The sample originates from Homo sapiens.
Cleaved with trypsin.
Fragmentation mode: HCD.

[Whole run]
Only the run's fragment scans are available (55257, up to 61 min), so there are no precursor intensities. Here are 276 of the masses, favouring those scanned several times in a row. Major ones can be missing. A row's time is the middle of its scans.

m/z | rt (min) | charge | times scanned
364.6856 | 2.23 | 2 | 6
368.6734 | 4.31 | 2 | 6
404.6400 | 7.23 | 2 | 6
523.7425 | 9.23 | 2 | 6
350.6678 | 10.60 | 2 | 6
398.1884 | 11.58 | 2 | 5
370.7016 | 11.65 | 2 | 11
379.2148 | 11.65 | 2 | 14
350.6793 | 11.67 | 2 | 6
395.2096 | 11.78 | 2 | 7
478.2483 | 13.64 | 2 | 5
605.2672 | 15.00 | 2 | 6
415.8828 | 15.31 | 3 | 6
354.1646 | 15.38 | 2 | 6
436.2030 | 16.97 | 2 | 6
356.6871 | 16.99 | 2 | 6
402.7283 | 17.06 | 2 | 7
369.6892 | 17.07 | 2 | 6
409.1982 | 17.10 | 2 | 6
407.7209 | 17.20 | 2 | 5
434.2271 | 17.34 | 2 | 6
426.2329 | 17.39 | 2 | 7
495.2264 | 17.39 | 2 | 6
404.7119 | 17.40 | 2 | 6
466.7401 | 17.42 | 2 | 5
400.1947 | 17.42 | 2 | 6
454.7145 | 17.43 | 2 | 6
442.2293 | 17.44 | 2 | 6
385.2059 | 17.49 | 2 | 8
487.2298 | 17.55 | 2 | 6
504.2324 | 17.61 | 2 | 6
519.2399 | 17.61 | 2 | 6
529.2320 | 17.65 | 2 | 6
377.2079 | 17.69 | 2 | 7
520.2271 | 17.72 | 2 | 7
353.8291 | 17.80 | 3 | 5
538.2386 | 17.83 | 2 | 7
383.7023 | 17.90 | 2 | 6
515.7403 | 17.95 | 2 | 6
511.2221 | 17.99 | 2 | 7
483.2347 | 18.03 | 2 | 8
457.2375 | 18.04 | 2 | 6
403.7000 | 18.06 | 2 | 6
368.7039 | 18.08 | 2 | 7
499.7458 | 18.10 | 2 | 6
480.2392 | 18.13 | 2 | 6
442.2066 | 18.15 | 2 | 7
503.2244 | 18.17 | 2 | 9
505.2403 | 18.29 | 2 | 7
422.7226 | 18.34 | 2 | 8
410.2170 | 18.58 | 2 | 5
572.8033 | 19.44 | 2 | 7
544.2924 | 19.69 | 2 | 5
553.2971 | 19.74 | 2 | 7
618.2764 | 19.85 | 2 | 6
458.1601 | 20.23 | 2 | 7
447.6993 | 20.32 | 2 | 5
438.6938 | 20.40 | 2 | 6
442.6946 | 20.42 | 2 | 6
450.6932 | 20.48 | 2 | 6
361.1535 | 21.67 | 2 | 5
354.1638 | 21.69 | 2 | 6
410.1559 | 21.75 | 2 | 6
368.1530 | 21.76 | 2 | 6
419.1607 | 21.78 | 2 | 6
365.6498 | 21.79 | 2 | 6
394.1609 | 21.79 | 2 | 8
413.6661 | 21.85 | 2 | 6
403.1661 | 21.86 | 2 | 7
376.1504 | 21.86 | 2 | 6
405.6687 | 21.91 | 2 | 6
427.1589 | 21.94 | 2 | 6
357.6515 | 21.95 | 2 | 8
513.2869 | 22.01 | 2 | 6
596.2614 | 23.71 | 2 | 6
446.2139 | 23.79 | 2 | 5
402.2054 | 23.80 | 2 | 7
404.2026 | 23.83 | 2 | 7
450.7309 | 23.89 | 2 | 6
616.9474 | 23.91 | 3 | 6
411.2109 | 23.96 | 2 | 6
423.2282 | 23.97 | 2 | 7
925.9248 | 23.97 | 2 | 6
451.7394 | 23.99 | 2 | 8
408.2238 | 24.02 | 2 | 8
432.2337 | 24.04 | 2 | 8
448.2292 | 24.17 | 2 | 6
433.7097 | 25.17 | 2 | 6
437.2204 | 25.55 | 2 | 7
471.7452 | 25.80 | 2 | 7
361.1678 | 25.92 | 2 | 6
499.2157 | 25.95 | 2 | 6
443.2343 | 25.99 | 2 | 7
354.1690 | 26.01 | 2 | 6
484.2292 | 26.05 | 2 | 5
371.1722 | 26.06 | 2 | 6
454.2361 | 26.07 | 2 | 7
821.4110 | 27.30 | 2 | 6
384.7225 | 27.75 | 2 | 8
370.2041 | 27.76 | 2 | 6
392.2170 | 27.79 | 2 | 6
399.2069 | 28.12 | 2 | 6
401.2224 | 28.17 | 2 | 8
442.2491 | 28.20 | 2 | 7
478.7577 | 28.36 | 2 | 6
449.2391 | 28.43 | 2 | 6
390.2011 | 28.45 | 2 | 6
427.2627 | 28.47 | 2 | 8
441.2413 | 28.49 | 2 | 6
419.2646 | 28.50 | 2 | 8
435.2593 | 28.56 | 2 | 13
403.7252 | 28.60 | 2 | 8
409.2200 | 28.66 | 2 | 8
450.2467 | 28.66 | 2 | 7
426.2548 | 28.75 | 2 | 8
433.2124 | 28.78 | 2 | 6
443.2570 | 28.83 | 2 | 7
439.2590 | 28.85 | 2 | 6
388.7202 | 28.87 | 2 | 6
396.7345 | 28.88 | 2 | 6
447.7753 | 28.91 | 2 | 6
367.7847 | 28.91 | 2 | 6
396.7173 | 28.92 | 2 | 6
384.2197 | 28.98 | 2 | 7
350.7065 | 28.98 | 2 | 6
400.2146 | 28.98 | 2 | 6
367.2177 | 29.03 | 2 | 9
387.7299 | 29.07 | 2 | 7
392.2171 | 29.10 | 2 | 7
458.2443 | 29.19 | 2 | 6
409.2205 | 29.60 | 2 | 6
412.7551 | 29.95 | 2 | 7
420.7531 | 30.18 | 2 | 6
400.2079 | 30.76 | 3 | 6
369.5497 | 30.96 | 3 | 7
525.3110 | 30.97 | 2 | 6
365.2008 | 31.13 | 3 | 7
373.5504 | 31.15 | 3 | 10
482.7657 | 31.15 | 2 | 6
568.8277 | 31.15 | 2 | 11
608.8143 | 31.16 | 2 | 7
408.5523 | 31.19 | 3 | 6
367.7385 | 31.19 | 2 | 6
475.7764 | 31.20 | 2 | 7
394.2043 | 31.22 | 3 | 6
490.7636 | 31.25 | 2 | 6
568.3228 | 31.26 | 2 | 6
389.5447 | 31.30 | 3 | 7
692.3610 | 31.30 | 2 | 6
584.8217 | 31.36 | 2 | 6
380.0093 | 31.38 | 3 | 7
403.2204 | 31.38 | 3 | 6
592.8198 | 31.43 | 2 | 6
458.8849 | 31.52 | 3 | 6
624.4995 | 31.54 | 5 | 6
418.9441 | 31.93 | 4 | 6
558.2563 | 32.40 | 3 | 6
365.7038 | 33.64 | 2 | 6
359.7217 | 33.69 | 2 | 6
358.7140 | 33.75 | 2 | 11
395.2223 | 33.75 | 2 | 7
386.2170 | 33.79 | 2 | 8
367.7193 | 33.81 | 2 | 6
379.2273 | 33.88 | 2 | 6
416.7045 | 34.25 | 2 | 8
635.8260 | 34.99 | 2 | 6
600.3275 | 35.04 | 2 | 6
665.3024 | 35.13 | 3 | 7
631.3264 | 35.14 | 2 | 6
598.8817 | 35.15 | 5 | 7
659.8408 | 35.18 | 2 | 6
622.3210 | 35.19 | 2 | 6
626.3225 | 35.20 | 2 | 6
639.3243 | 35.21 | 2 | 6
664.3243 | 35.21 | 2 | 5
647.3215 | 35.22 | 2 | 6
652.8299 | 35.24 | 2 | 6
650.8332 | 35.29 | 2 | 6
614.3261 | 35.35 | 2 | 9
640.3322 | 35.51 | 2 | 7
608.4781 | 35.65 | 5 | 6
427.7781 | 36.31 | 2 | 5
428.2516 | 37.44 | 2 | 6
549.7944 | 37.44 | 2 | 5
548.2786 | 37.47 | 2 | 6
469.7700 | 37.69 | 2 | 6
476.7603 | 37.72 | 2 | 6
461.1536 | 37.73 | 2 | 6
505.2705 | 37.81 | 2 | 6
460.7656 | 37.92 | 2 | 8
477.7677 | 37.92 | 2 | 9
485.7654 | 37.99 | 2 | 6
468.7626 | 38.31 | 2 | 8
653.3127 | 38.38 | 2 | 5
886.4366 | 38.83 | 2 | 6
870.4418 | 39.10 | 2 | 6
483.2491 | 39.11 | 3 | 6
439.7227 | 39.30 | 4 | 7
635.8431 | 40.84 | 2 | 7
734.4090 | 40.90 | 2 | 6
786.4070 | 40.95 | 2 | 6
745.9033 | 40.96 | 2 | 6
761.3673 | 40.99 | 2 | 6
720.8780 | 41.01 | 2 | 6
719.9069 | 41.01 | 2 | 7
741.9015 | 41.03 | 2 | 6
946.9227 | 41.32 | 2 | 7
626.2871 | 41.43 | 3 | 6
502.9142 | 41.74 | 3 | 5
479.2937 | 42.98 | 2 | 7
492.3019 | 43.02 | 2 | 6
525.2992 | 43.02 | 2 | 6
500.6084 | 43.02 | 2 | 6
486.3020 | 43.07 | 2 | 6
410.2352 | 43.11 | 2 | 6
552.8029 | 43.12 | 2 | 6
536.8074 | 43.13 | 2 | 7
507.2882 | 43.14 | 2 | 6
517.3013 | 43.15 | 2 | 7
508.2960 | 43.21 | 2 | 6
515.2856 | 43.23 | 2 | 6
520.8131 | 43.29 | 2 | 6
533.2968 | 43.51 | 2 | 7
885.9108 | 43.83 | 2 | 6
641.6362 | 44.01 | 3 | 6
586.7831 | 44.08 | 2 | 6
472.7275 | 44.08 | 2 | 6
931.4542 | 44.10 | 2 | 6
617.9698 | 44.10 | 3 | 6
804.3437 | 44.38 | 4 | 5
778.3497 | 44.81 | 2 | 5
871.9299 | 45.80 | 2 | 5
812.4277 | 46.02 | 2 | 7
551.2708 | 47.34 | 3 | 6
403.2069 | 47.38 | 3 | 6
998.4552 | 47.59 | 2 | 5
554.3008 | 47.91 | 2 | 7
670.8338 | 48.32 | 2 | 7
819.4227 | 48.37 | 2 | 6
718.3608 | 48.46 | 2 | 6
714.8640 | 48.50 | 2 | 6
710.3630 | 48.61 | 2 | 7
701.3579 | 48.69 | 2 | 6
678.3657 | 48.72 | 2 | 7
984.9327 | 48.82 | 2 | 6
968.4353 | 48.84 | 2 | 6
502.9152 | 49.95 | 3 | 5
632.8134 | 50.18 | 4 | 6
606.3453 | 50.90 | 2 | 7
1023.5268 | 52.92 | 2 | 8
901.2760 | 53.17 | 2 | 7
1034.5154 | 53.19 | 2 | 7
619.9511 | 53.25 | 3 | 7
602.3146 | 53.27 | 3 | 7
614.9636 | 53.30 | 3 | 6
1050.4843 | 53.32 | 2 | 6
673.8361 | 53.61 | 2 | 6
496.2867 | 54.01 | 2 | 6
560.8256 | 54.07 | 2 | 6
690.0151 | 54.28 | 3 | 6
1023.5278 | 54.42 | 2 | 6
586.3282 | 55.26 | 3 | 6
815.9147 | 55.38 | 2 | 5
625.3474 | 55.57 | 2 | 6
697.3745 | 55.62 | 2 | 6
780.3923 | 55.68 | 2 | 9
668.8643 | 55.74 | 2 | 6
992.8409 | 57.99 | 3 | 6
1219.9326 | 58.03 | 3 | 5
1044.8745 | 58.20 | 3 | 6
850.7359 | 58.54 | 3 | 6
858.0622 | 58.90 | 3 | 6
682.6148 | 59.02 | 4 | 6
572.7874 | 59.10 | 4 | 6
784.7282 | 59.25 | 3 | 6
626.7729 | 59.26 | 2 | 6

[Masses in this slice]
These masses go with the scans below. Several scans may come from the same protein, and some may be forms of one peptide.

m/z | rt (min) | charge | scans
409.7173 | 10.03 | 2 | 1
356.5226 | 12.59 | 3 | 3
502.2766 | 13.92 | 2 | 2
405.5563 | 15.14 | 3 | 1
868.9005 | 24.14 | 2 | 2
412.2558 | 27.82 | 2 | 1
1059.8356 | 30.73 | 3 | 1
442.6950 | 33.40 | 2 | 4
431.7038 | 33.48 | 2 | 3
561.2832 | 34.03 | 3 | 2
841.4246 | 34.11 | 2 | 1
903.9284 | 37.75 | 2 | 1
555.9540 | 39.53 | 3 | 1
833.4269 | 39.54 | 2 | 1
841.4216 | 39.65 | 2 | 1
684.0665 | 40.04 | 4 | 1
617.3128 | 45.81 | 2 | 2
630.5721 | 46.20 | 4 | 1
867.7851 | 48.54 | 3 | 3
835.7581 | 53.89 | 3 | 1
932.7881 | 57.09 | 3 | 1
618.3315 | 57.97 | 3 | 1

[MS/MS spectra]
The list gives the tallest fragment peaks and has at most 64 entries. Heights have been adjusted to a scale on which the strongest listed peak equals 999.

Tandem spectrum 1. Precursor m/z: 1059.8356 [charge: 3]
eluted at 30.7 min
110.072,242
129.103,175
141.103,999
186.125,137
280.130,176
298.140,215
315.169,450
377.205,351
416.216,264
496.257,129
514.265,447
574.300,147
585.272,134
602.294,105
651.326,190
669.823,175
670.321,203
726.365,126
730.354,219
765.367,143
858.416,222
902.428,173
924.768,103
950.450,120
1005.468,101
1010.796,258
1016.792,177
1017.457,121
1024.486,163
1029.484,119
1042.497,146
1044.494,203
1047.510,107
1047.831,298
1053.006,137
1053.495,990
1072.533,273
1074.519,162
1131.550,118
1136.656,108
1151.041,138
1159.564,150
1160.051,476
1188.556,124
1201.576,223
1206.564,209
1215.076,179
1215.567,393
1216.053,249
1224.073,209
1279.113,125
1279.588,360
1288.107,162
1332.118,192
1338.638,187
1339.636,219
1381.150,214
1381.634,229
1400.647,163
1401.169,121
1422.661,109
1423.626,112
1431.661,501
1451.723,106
Best candidate: KEKW[Dioxidation]QQGNTFTC[Carbamidomethyl]SVLHEGLHNHHTEK
ID confidence: 0.35
Alternatives: -
Labelled peaks: y3 +TEK at 377.205, y4 +H at 514.265, y5 +H at 651.326, y6 +N at 765.367, y7 +H at 902.428, y9 +GL at 1072.533, y10 +E at 1201.576, y11 +H at 1338.638, y11++ at 669.823, y12 +L at 1451.723, y12++ at 726.365, b17++ at 1053.495, b23++ at 1401.169, y1-H2O at 129.103, y4-H2O at 496.257, y20-NH3++ at 1151.041, b17-H2O++ at 1044.494, H immonium at 110.072, y11++ 13C at 670.321, y11 13C at 1339.636

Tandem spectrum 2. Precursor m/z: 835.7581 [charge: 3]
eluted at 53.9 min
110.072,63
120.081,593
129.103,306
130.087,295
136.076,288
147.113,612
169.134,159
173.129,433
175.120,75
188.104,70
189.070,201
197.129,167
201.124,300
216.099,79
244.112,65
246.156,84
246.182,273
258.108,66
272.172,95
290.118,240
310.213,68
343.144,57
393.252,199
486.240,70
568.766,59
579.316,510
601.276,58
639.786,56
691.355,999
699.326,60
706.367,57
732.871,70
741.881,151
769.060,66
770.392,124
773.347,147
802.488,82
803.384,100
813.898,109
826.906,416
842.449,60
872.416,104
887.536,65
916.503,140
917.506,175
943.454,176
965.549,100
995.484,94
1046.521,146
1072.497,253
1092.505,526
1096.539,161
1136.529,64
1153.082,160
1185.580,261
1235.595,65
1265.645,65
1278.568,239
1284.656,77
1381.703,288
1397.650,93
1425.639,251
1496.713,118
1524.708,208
Best candidate: TVIGC[Carbamidomethyl]SGFHGDC[Carbamidomethyl]LTLTK[Carbamidomethyl]IIEAR
ID confidence: 0.30
Alternatives: TVIGC[Carbamidomethyl]SGFHGDC[Carbamidomethyl]LTLTKIIE[Carbamidomethyl]AR [0.05]
Localization is not certain.
Protein: Proteasome subunit beta type-1 (PSMB1, P20618), if the peptide is right
Labelled peaks for the leading candidate: y1 +R at 175.120, y2 +A at 246.156, y3++ +E at 188.104, y7 at 887.536, y14++ at 842.449, y19++ at 1096.539, y20++ +I at 1153.082, y20+++ at 769.060, b2 +TV at 201.124, a2 at 173.129, H immonium at 110.072, F immonium at 120.081

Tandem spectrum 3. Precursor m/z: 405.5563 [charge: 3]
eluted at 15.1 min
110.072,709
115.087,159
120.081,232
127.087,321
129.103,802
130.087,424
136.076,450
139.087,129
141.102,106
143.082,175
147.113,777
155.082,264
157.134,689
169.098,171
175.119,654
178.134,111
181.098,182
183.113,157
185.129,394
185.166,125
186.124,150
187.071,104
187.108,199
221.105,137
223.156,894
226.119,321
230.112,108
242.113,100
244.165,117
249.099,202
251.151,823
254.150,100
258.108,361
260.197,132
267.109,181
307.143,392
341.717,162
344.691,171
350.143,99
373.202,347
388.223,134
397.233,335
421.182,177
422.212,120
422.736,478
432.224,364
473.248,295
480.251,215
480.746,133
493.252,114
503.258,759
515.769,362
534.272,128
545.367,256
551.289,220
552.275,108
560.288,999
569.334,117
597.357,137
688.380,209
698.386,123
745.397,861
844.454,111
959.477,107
Best candidate: LAADVGK[Carbamidomethyl]AGAER
ID confidence: 0.75
Alternatives: -
Protein: ADP/ATP translocase 2 (SLC25A5, P05141), if the peptide is right
Labelled peaks: y1 +R at 175.119, y4 +GAE at 432.224, y5 +A at 503.258, y6 +K[Carbamidomethyl] at 688.380, y6++ at 344.691, y7 +G at 745.397, y7++ at 373.202, y8++ +V at 422.736, y9++ +D at 480.251, y10++ +A at 515.769, y11++ +A at 551.289, b2 +LA at 185.129, a2 at 157.134, internal AAD at 258.108

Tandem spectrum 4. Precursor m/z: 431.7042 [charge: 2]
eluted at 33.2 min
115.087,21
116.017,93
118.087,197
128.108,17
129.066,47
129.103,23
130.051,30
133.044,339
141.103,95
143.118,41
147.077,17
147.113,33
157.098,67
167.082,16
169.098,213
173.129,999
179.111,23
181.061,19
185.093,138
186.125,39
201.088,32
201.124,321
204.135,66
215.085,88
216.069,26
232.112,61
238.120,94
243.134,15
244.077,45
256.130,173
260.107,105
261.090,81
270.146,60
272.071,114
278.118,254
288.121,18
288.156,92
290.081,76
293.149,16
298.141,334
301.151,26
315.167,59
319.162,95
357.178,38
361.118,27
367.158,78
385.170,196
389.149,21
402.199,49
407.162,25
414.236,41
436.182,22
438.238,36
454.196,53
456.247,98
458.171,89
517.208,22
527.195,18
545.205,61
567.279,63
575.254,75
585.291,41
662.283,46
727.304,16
Best candidate: SLSPAEC[Carbamidomethyl]V
ID confidence: 0.98
Alternatives: -
Labelled peaks: y1 +V at 118.087, y2 +C[Carbamidomethyl] at 278.118, y3 +E at 407.162, y5 +PA at 575.254, y6 +S at 662.283, b2 +SL at 201.124, b3 +S at 288.156, b5 +PA at 456.247, b6 +E at 585.291, y2-H2O at 260.107, y3-H2O at 389.149, b3-H2O at 270.146, b5-H2O at 438.238, b6-H2O at 567.279, b7-H2O at 727.304, a2 at 173.129, internal PA-CO at 141.103, internal SP-CO at 157.098, internal SP-H2O at 167.082, internal PA at 169.098, internal SP at 185.093, internal AE at 201.088, internal SPA-H2O at 238.120, internal SPA at 256.130, internal EC[Carbamidomethyl]-H2O at 272.071, internal EC[Carbamidomethyl] at 290.081, internal PAE at 298.141, internal AEC[Carbamidomethyl] at 361.118, internal PAEC[Carbamidomethyl] at 458.171, C(cam) immonium at 133.044

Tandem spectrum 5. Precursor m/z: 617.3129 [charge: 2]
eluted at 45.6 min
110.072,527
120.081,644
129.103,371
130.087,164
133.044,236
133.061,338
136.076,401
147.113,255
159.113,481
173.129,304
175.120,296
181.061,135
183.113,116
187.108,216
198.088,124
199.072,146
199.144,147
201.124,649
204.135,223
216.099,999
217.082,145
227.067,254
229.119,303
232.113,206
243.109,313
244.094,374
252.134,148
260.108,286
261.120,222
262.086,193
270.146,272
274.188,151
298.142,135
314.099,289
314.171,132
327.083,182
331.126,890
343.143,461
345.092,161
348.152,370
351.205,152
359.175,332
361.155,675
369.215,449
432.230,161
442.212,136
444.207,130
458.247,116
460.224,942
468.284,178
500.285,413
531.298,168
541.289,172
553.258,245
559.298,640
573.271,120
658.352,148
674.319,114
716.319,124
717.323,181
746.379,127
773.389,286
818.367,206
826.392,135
Best candidate: VTC[Carbamidomethyl]VVVDISQN
ID confidence: 0.99
Alternatives: -
Labelled peaks: y1 +N at 133.061, y2 +Q at 261.120, y3 +S at 348.152, b2 +VT at 201.124, b3 +C[Carbamidomethyl] at 361.155, b4 +V at 460.224, b5 +V at 559.298, b7 +VD at 773.389, y2-H2O at 243.109, y2-NH3 at 244.094, y3-NH3 at 331.126, y4-NH3 at 444.207, b2-H2O at 183.113, b3-H2O at 343.143, b4-H2O at 442.212, a2 at 173.129, a4 at 432.230, a5 at 531.298, internal VVD at 314.171, internal C[Carbamidomethyl]VV at 359.175, internal C[Carbamidomethyl]VVV at 458.247, C(cam) immonium at 133.044

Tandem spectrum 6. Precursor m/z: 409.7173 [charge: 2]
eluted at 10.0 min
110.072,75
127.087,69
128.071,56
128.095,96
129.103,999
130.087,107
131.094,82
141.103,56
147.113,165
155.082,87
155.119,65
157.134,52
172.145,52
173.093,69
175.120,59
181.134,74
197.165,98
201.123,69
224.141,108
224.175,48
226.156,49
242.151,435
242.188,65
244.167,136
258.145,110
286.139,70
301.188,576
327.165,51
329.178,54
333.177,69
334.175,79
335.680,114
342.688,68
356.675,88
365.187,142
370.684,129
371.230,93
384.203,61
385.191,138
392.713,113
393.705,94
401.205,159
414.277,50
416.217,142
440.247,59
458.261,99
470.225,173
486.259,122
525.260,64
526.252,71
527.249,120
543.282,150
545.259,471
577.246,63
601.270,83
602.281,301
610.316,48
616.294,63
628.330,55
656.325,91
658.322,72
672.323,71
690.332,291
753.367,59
Best candidate: EIKDGEK
ID confidence: 0.30
Alternatives: KLEN[Deamidated]EGK [0.25]
More than one sequence is compatible with the scan.
Labelled peaks for the leading candidate: y1 +K at 147.113, y3 +GE at 333.177, b3 +EIK at 371.230, b4 +D at 486.259, b5 +G at 543.282, b6 +E at 672.323, y1-H2O at 129.103, y1-NH3 at 130.087, y2-H2O at 258.145, b5-NH3 at 526.252, a4 at 458.261, prec-NH3++ at 401.205

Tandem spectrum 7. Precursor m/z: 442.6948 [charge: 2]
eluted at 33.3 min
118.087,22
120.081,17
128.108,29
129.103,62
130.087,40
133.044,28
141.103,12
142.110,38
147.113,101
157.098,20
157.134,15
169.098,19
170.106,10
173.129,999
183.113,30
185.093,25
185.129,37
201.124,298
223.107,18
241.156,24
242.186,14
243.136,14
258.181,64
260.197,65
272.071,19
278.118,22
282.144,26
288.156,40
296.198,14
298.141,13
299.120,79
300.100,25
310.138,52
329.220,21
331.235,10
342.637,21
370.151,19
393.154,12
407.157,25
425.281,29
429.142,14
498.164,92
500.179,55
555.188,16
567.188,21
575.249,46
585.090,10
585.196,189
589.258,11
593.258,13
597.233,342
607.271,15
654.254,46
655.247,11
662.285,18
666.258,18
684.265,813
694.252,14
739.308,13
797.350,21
Relative to scan 4, this peptide measures about 21.98 Da heavier. The peaks in common include scan 4's b2, b3, y1 and y2. Shifted by that mass: that scan's b6 to 607.271, y3 to 429.142, y5 to 597.233, y6 to 684.265.
Best candidate: SLSPAEC[Carbamidomethyl]V and a sodium ion in place of a proton (+21.982 Da), position not fixed by the fragments
ID confidence: 0.90
Alternatives: -
Labelled peaks: y1 +V at 118.087, y2 +C[Carbamidomethyl] at 278.118, y3 +E[Cation:Na] at 429.142, y4 +A at 500.179, y5 +P at 597.233, y6 +S at 684.265, y7 +L at 797.350, b2 +SL at 201.124, b3 +S at 288.156, b6 +PAE[Cation:Na] at 607.271, y6-H2O at 666.258, b2-H2O at 183.113, b6-H2O at 589.258, a2 at 173.129, internal PA-CO at 141.103, internal SP-CO at 157.098, internal PA at 169.098, internal SP at 185.093, internal SPAE[Cation:Na] at 407.157, C(cam) immonium at 133.044

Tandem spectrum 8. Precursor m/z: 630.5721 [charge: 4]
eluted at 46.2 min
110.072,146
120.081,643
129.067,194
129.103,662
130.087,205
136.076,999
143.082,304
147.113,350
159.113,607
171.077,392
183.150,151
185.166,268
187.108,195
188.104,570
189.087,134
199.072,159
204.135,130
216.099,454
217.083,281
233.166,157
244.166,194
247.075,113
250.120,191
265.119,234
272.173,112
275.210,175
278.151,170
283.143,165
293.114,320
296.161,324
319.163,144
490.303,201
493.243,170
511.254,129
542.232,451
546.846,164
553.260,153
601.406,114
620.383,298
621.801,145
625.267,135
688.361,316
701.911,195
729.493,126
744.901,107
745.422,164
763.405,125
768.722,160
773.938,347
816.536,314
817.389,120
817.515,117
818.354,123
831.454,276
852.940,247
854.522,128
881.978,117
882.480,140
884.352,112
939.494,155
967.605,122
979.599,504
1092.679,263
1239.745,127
Best candidate: NTPPTMDTDGSYFLYSKLNVKK
ID confidence: 0.99
Alternatives: -
Labelled peaks: y1 +K at 147.113, y2 +K at 275.210, y5 +LNV at 601.406, y6 +K at 729.493, y7 +S at 816.536, y8 +Y at 979.599, y8++ at 490.303, y9 +L at 1092.679, y9++ at 546.846, y10 +F at 1239.745, y10++ at 620.383, y11++ +Y at 701.911, y12++ +S at 745.422, y13++ +G at 773.938, y14++ +D at 831.454, y15++ +T at 881.978, y16++ +D at 939.494, y20+++ at 768.722, b2 +NT at 216.099, b5 +PPT at 511.254, y1-H2O at 129.103, y1-NH3 at 130.087, b2-NH3 at 199.072, b5-H2O at 493.243, b6-NH3 at 625.267, a2 at 188.104, internal DT-CO at 189.087, internal DT at 217.083, internal MD at 247.075, internal TPP-H2O at 278.151, internal TPP at 296.161, internal PPTMD at 542.232, F immonium at 120.081, Y immonium at 136.076, y15++ 13C at 882.480

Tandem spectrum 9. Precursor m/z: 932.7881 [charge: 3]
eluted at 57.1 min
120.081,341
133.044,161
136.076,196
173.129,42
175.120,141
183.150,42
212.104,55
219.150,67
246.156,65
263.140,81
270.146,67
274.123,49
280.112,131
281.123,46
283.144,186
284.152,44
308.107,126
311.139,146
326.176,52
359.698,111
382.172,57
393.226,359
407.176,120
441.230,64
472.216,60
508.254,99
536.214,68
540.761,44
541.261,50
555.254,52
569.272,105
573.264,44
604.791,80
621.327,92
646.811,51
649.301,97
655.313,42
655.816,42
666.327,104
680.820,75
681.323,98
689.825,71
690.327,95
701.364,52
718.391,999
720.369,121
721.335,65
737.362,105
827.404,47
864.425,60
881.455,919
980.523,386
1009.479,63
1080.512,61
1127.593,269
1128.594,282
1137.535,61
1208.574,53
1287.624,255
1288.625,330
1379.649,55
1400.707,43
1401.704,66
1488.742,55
Best candidate: YFAGNLASGGAAGATSLC[Carbamidomethyl]FVYPLDFAR
ID confidence: 0.99
Alternatives: -
Protein: ADP/ATP translocase 2 (SLC25A5, P05141) (or a close relative)
Labelled peaks: y1 +R at 175.120, y2 +A at 246.156, y3 +F at 393.226, y4 +D at 508.254, y6 +PL at 718.391, y6++ at 359.698, y7 +Y at 881.455, y7++ at 441.230, y8 +V at 980.523, y9 +F at 1127.593, y10 +C[Carbamidomethyl] at 1287.624, y11 +L at 1400.707, b2 +YF at 311.139, b6 at 666.327, b7 +A at 737.362, b11 at 1009.479, b12 +A at 1080.512, b13 +G at 1137.535, b14 +A at 1208.574, y6-NH3 at 701.364, y7-NH3 at 864.425, b5-NH3 at 536.214, b6-NH3 at 649.301, a2 at 283.144, internal VY at 263.140, internal LC[Carbamidomethyl] at 274.123, internal C[Carbamidomethyl]F-CO at 280.112, internal C[Carbamidomethyl]F at 308.107, internal C[Carbamidomethyl]FV at 407.176, F immonium at 120.081, C(cam) immonium at 133.044, Y immonium at 136.076, y9 13C at 1128.594, y10 13C at 1288.625, y11 13C at 1401.704

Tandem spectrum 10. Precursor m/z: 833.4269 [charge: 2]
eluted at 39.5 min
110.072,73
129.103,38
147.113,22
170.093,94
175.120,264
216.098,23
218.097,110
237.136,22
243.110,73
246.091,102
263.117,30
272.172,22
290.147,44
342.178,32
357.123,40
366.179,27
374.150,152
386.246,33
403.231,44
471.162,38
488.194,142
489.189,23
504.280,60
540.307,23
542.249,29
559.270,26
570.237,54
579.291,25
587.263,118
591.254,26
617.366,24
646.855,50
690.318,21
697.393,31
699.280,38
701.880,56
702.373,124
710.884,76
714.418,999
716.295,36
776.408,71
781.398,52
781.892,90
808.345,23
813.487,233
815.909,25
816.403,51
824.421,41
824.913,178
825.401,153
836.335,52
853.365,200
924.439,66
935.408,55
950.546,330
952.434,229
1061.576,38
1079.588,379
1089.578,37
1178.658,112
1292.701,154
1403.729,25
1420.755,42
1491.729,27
Best candidate: no reliable match

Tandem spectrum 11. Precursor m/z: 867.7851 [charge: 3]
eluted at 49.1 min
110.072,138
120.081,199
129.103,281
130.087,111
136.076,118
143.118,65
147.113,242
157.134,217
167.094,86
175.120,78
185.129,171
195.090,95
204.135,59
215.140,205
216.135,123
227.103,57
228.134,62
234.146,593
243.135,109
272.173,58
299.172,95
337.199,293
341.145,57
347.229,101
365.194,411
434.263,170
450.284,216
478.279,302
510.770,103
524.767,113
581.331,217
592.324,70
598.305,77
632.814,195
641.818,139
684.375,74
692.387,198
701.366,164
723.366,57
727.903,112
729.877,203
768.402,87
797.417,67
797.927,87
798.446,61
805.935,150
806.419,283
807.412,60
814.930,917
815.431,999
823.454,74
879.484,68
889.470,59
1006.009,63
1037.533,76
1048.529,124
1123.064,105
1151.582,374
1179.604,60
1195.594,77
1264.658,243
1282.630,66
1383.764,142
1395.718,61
Best candidate: FSSWIGGSILASLGTFQQM[Carbamidomethyl]WISK
ID confidence: 0.40
Alternatives: -
Protein: Actin-like protein 6A (ACTL6A, O96019), if the peptide is right
Labelled peaks: y1 +K at 147.113, y2 +S at 234.146, y3 +I at 347.229, y10 at 1282.630, y10++ at 641.818, y11 +L at 1395.718, y1-H2O at 129.103, y1-NH3 at 130.087, y2-H2O at 216.135, y10-H2O++ at 632.814, F immonium at 120.081

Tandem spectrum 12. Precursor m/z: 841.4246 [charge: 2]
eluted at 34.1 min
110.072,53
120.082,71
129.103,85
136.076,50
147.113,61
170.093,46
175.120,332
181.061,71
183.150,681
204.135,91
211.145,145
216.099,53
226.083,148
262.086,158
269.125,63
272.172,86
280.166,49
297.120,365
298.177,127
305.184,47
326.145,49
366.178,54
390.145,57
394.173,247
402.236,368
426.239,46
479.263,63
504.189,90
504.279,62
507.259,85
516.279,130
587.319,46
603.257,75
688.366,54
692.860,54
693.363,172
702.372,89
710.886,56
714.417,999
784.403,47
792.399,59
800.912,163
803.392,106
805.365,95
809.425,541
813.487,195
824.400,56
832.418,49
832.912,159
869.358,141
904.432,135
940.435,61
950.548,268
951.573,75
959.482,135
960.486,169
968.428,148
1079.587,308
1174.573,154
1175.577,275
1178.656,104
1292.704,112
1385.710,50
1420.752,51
Best candidate: no reliable match

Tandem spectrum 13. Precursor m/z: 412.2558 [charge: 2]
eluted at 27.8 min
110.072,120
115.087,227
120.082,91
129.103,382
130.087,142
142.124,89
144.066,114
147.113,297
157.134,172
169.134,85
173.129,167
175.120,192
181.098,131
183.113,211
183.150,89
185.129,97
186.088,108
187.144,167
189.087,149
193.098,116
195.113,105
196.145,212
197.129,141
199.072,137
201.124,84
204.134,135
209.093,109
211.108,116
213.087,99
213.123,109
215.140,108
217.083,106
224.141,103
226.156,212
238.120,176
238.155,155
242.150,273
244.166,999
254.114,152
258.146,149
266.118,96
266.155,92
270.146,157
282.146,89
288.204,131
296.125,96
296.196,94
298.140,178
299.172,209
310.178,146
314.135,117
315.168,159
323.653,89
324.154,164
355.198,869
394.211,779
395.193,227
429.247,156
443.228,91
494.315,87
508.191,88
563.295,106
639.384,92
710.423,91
Best candidate: IALHIEK
ID confidence: 0.45
Alternatives: -
Labelled peaks: y1 +K at 147.113, y5 at 639.384, y6 +A at 710.423, b2 +IA at 185.129, y1-H2O at 129.103, y1-NH3 at 130.087, y2-H2O at 258.146, a2 at 157.134, H immonium at 110.072

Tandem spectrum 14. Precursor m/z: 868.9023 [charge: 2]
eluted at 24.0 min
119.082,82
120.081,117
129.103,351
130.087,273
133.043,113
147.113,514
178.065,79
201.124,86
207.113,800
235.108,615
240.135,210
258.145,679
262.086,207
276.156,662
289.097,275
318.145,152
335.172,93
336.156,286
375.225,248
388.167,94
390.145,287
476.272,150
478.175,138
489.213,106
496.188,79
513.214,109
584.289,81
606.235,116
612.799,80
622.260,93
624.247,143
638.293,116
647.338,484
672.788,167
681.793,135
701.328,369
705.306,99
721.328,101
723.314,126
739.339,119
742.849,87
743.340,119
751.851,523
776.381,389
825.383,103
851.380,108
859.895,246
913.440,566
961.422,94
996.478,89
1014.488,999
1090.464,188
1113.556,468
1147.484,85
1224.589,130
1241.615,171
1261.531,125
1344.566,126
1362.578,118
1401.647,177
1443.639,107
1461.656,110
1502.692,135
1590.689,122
Best candidate: SFTC[Carbamidomethyl]QVTHEGNTVEK
ID confidence: 0.99
Alternatives: -
Labelled peaks: y1 +K at 147.113, y2 +E at 276.156, y3 +V at 375.225, y4 +T at 476.272, y6 +GN at 647.338, y7 +E at 776.381, y8 +H at 913.440, y9 +T at 1014.488, y10 +V at 1113.556, y11 +Q at 1241.615, y12 +C[Carbamidomethyl] at 1401.647, y12++ at 701.328, y13 +T at 1502.692, y13++ at 751.851, y14++ +F at 825.383, b2 +SF at 235.108, b3 +T at 336.156, b4 +C[Carbamidomethyl] at 496.188, b5 +Q at 624.247, b6 +V at 723.314, b8 +TH at 961.422, b9 +E at 1090.464, b10 +G at 1147.484, b11 +N at 1261.531, b12 +T at 1362.578, b12++ at 681.793, b13 +V at 1461.656, b14 +E at 1590.689, y1-H2O at 129.103, y1-NH3 at 130.087, y2-H2O at 258.145, y9-H2O at 996.478, y11-NH3 at 1224.589, y11-NH3++ at 612.799, y13-H2O++ at 742.849, y13-NH3++ at 743.340, b3-H2O at 318.145, b4-H2O at 478.175, b5-H2O at 606.235, b6-H2O at 705.306, b11-H2O++ at 622.260, b12-H2O at 1344.566, b12-H2O++ at 672.788, b13-H2O at 1443.639, a2 at 207.113, prec-H2O++ at 859.895, internal VT at 201.124, internal TC[Carbamidomethyl] at 262.086, internal C[Carbamidomethyl]Q at 289.097, internal C[Carbamidomethyl]QV at 388.167, internal TC[Carbamidomethyl]Q at 390.145, internal TC[Carbamidomethyl]QV at 489.213, F immonium at 120.081, C(cam) immonium at 133.043

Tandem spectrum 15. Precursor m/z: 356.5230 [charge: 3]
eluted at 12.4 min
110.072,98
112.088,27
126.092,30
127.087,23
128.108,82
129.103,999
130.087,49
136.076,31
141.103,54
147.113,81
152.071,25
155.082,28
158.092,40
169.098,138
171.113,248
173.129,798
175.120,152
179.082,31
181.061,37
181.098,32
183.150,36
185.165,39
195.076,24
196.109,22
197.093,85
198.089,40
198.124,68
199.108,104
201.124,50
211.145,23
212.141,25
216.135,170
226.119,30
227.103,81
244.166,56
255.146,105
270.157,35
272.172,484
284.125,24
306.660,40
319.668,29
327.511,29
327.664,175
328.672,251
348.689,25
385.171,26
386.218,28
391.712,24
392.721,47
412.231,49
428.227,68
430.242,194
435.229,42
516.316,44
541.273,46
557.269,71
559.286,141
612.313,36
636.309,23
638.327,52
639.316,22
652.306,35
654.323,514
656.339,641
Best candidate: TPRGPETGPR
ID confidence: 0.90
Alternatives: -
Protein: Isoform 7 of Septin-4 (SEPTIN4, O43236-7) (or a close relative)
Labelled peaks: y1 +R at 175.120, y2 +P at 272.172, y4 +TG at 430.242, y5 +E at 559.286, y6 +P at 656.339, y6++ at 328.672, b2 +TP at 199.108, b4 +RG at 412.231, b5++ +P at 255.146, b6 +E at 638.327, b6++ at 319.668, y1-NH3 at 158.092, y5-H2O at 541.273, y6-NH3 at 639.316, b2-H2O at 181.098, a2 at 171.113, internal GPE at 284.125, internal GPET at 385.171, R-NH3 immonium at 112.088

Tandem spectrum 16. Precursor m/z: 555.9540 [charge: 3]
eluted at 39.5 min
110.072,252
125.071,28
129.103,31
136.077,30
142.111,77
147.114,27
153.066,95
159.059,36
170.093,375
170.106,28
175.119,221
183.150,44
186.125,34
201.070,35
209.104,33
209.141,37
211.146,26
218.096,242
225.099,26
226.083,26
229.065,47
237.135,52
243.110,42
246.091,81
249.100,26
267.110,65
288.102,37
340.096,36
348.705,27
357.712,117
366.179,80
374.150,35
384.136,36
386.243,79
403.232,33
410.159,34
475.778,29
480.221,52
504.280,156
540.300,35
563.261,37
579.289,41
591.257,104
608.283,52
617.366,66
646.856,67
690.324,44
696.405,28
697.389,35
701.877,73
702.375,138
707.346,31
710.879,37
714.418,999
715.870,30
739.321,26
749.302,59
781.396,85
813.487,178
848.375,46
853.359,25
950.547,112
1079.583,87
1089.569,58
Best candidate: no peptide assigned

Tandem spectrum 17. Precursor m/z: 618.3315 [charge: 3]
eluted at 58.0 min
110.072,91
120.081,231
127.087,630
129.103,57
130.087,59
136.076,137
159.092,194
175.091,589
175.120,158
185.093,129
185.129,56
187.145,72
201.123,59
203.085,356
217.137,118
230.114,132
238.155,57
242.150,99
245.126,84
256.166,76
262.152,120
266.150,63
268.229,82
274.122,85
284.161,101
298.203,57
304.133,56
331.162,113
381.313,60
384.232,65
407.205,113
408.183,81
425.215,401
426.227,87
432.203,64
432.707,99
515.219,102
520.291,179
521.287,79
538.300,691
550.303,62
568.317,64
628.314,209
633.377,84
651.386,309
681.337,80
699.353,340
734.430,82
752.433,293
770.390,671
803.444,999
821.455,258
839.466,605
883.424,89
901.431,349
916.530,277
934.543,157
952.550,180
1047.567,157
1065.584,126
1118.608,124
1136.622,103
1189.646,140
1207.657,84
Best candidate: AMTT[Dehydrated]GAIAAMLSTILYSR
ID confidence: 0.70
Alternatives: AMT[Dehydrated]TGAIAAMLSTILYSR [0.05]
Localization is not certain.
Protein: Proteasome subunit beta type-1 (PSMB1, P20618), if the peptide is right
Labelled peaks for the leading candidate: y1 +R at 175.120, y2 +S at 262.152, y3 +Y at 425.215, y4 +L at 538.300, y5 +I at 651.386, y6 +T at 752.433, y7 +S at 839.466, y8 +L at 952.550, b2 +AM at 203.085, b3 +T at 304.133, b7 at 628.314, b8 +A at 699.353, b9 +A at 770.390, b10 +M at 901.431, y2-NH3 at 245.126, y3-H2O at 407.205, y4-H2O at 520.291, y5-H2O at 633.377, y7-H2O at 821.455, y8-H2O at 934.543, y9-H2O at 1065.584, y10-H2O at 1136.622, y11-H2O at 1207.657, b8-H2O at 681.337, b10-H2O at 883.424, a2 at 175.091, internal TT[Dehydrated] at 185.093, internal AI at 185.129, internal LS at 201.123, internal GAI at 242.150, internal AIA at 256.166, internal AAM at 274.122, Y immonium at 136.076

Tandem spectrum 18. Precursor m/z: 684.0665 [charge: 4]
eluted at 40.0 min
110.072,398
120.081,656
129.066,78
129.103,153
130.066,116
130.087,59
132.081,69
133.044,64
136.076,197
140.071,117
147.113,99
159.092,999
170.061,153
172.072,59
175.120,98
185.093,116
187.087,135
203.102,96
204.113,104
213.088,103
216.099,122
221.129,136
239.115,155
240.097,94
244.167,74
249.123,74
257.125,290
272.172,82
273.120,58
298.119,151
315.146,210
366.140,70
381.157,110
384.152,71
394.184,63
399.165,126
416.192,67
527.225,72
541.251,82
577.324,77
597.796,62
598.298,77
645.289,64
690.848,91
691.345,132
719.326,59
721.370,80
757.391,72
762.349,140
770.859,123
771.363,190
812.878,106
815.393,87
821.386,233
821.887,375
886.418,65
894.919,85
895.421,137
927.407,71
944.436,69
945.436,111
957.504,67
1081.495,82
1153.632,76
Best candidate: ETWQQGNTFTC[Carbamidomethyl]SVLHEGLHNHHT
ID confidence: 0.99
Alternatives: -
Labelled peaks: y2 +HT at 257.125, y2++ at 129.066, y3 +H at 394.184, y5 +HN at 645.289, y7 +GL at 815.393, y8 +E at 944.436, y9 +H at 1081.495, y9++ at 541.251, y10++ +L at 597.796, y12++ +SV at 690.848, y13++ +C[Carbamidomethyl] at 770.859, y14++ +T at 821.386, y15++ +F at 894.919, y16++ +T at 945.436, y2-H2O at 239.115, y13-NH3++ at 762.349, y14-NH3++ at 812.878, b2-H2O at 213.088, b3-H2O at 399.165, b4-H2O at 527.225, b8-H2O at 927.407, a2 at 203.102, internal GN at 172.072, internal NT at 216.099, internal TF-CO at 221.129, internal TF at 249.123, internal GNT at 273.120, internal WQ at 315.146, internal TWQ at 416.192, H immonium at 110.072, F immonium at 120.081, C(cam) immonium at 133.044, W immonium at 159.092, y10++ 13C at 598.298, y12++ 13C at 691.345, y13++ 13C at 771.363, y14++ 13C at 821.887, y15++ 13C at 895.421

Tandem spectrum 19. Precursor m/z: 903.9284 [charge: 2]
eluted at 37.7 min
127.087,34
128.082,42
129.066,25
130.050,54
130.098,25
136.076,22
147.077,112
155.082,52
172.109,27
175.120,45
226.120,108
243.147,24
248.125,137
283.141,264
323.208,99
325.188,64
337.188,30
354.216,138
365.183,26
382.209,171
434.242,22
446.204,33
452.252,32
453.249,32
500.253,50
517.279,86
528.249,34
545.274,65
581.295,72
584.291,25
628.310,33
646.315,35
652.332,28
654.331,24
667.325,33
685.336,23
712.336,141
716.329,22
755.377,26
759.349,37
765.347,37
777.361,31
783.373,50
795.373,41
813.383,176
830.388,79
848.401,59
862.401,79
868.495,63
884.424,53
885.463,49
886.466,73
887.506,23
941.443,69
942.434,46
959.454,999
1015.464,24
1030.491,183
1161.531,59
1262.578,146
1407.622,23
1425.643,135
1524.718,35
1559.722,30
Best candidate: GPQVYTMAPPKEEMTQ
ID confidence: 0.99
Alternatives: -
Labelled peaks: y1 +Q at 147.077, y2 +T at 248.125, y6 at 765.347, y7 +P at 862.401, y8 +P at 959.454, y9 +A at 1030.491, y10 +M at 1161.531, y11 +T at 1262.578, y12 +Y at 1425.643, y13 +V at 1524.718, b2 +GP at 155.082, b3 +Q at 283.141, b4 +V at 382.209, b5 +Y at 545.274, b6 +T at 646.315, b7 +M at 777.361, b8 +A at 848.401, b14 at 1559.722, y1-H2O at 129.066, y1-NH3 at 130.050, y8-H2O at 941.443, y8-NH3 at 942.434, y12-H2O at 1407.622, b4-NH3 at 365.183, b5-NH3 at 528.249, b6-H2O at 628.310, b7-H2O at 759.349, b8-H2O at 830.388, a2 at 127.087, a4 at 354.216, a5 at 517.279, internal PQ at 226.120, internal PPK at 323.208, internal PQV at 325.188, internal PPKE at 452.252, internal PPKEE at 581.295, internal PPKEEM at 712.336, internal PKEEMT at 716.329, Y immonium at 136.076

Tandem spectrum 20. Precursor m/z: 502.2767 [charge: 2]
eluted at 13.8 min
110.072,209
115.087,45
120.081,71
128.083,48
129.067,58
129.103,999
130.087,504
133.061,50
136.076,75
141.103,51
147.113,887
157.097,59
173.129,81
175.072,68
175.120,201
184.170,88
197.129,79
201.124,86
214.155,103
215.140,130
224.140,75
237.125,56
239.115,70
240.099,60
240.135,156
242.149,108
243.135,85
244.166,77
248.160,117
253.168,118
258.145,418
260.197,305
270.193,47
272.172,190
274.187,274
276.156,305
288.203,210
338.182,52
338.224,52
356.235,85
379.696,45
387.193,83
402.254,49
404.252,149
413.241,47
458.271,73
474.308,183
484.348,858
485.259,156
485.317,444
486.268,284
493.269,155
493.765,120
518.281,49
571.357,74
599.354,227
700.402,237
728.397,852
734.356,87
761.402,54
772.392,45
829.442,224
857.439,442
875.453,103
Best candidate: LSERLEEK
ID confidence: 0.90
Alternatives: -
Protein: Filaggrin (FLG, P20930), a common contaminant
Labelled peaks: y1 +K at 147.113, y2 +E at 276.156, y4 +LE at 518.281, b2 +LS at 201.124, b4 +ER at 486.268, b5 +L at 599.354, b6 +E at 728.397, b7 +E at 857.439, y1-H2O at 129.103, y1-NH3 at 130.087, y2-H2O at 258.145, a2 at 173.129, a4 at 458.271, a5 at 571.357, a6 at 700.402, a7 at 829.442, prec-H2O++ at 493.269, prec-NH3++ at 493.765

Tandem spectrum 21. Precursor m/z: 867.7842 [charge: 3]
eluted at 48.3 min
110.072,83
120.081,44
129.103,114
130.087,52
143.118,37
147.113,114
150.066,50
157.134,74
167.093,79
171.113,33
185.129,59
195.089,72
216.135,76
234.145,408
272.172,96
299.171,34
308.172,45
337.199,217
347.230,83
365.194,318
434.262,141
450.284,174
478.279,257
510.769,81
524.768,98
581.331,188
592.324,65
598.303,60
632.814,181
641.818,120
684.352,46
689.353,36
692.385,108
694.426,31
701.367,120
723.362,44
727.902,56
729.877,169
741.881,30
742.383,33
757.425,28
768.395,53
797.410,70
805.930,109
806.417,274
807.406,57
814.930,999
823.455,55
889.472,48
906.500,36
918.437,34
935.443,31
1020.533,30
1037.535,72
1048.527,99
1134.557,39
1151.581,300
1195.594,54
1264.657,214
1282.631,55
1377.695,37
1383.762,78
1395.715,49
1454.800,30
Best candidate: FSSWIGGSILASLGTFQQM[Carbamidomethyl]WISK
ID confidence: 0.40
Alternatives: -
Protein: Actin-like protein 6A (ACTL6A, O96019), if the peptide is right
Labelled peaks: y1 +K at 147.113, y2 +S at 234.145, y3 +I at 347.230, y10 at 1282.631, y10++ at 641.818, y11 +L at 1395.715, y12++ +S at 741.881, y1-H2O at 129.103, y1-NH3 at 130.087, y2-H2O at 216.135, y10-H2O++ at 632.814, y11-H2O at 1377.695, y11-H2O++ at 689.353, y13-H2O++ at 768.395, F immonium at 120.081, y12++ 13C at 742.383

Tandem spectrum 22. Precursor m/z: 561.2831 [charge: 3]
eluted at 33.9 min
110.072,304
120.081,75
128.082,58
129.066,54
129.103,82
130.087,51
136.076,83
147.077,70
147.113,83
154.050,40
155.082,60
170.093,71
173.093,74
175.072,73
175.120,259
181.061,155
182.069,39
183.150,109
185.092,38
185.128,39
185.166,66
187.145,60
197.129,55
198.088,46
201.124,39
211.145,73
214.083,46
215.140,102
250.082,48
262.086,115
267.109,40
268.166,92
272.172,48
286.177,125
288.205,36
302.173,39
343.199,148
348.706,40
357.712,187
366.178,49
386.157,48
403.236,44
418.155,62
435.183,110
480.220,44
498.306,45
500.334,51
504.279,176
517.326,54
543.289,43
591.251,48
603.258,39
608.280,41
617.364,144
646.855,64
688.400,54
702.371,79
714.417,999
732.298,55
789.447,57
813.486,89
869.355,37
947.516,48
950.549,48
Best candidate: no peptide assigned

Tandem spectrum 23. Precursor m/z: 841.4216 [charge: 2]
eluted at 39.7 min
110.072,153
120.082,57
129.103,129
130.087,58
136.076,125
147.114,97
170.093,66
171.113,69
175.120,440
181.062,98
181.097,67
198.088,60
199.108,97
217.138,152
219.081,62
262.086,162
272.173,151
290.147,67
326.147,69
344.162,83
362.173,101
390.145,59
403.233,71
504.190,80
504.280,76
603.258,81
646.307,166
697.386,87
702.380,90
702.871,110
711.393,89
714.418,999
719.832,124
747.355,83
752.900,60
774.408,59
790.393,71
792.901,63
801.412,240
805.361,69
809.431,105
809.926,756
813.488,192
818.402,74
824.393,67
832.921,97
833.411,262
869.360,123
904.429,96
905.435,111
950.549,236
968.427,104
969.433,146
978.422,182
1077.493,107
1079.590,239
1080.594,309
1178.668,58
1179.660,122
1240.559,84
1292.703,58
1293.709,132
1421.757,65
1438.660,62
Best candidate: unassigned

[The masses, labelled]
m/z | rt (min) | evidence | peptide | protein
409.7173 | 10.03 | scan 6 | EIKDGEK (only a guess) | -
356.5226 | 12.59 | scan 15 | TPRGPETGPR | SEPTIN4 (or a close relative)
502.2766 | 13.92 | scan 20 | LSERLEEK | FLG, a contaminant
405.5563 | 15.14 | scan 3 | LAADVGK[Carbamidomethyl]AGAER (uncertain) | SLC25A5, if the peptide is right
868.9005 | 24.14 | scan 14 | SFTC[Carbamidomethyl]QVTHEGNTVEK | -
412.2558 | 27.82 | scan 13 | IALHIEK (only a guess) | -
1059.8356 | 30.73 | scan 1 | KEKW[Dioxidation]QQGNTFTC[Carbamidomethyl]SVLHEGLHNHHTEK (only a guess) | -
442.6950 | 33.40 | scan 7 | SLSPAEC[Carbamidomethyl]V with a sodium ion in place of a proton (+21.982 Da) (unlocalised) | -
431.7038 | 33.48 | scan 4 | SLSPAEC[Carbamidomethyl]V | -
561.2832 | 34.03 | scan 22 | not assigned | -
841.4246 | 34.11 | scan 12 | not assigned | -
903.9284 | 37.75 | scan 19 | GPQVYTMAPPKEEMTQ | -
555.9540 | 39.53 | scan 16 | not assigned | -
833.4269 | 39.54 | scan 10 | not assigned | -
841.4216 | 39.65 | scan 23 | not assigned | -
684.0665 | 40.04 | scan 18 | ETWQQGNTFTC[Carbamidomethyl]SVLHEGLHNHHT | -
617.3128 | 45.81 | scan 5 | VTC[Carbamidomethyl]VVVDISQN | -
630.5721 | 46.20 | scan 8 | NTPPTMDTDGSYFLYSKLNVKK | -
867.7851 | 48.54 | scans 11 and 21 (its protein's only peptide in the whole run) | FSSWIGGSILASLGTFQQM[Carbamidomethyl]WISK (only a guess) | ACTL6A, if the peptide is right (rests on one peptide)
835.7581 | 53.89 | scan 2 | TVIGC[Carbamidomethyl]SGFHGDC[Carbamidomethyl]LTLTK[Carbamidomethyl]IIEAR (only a guess) | PSMB1, if the peptide is right
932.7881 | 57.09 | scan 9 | YFAGNLASGGAAGATSLC[Carbamidomethyl]FVYPLDFAR | SLC25A5 (or a close relative)
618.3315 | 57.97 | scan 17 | AMTT[Dehydrated]GAIAAMLSTILYSR (uncertain) | PSMB1, if the peptide is right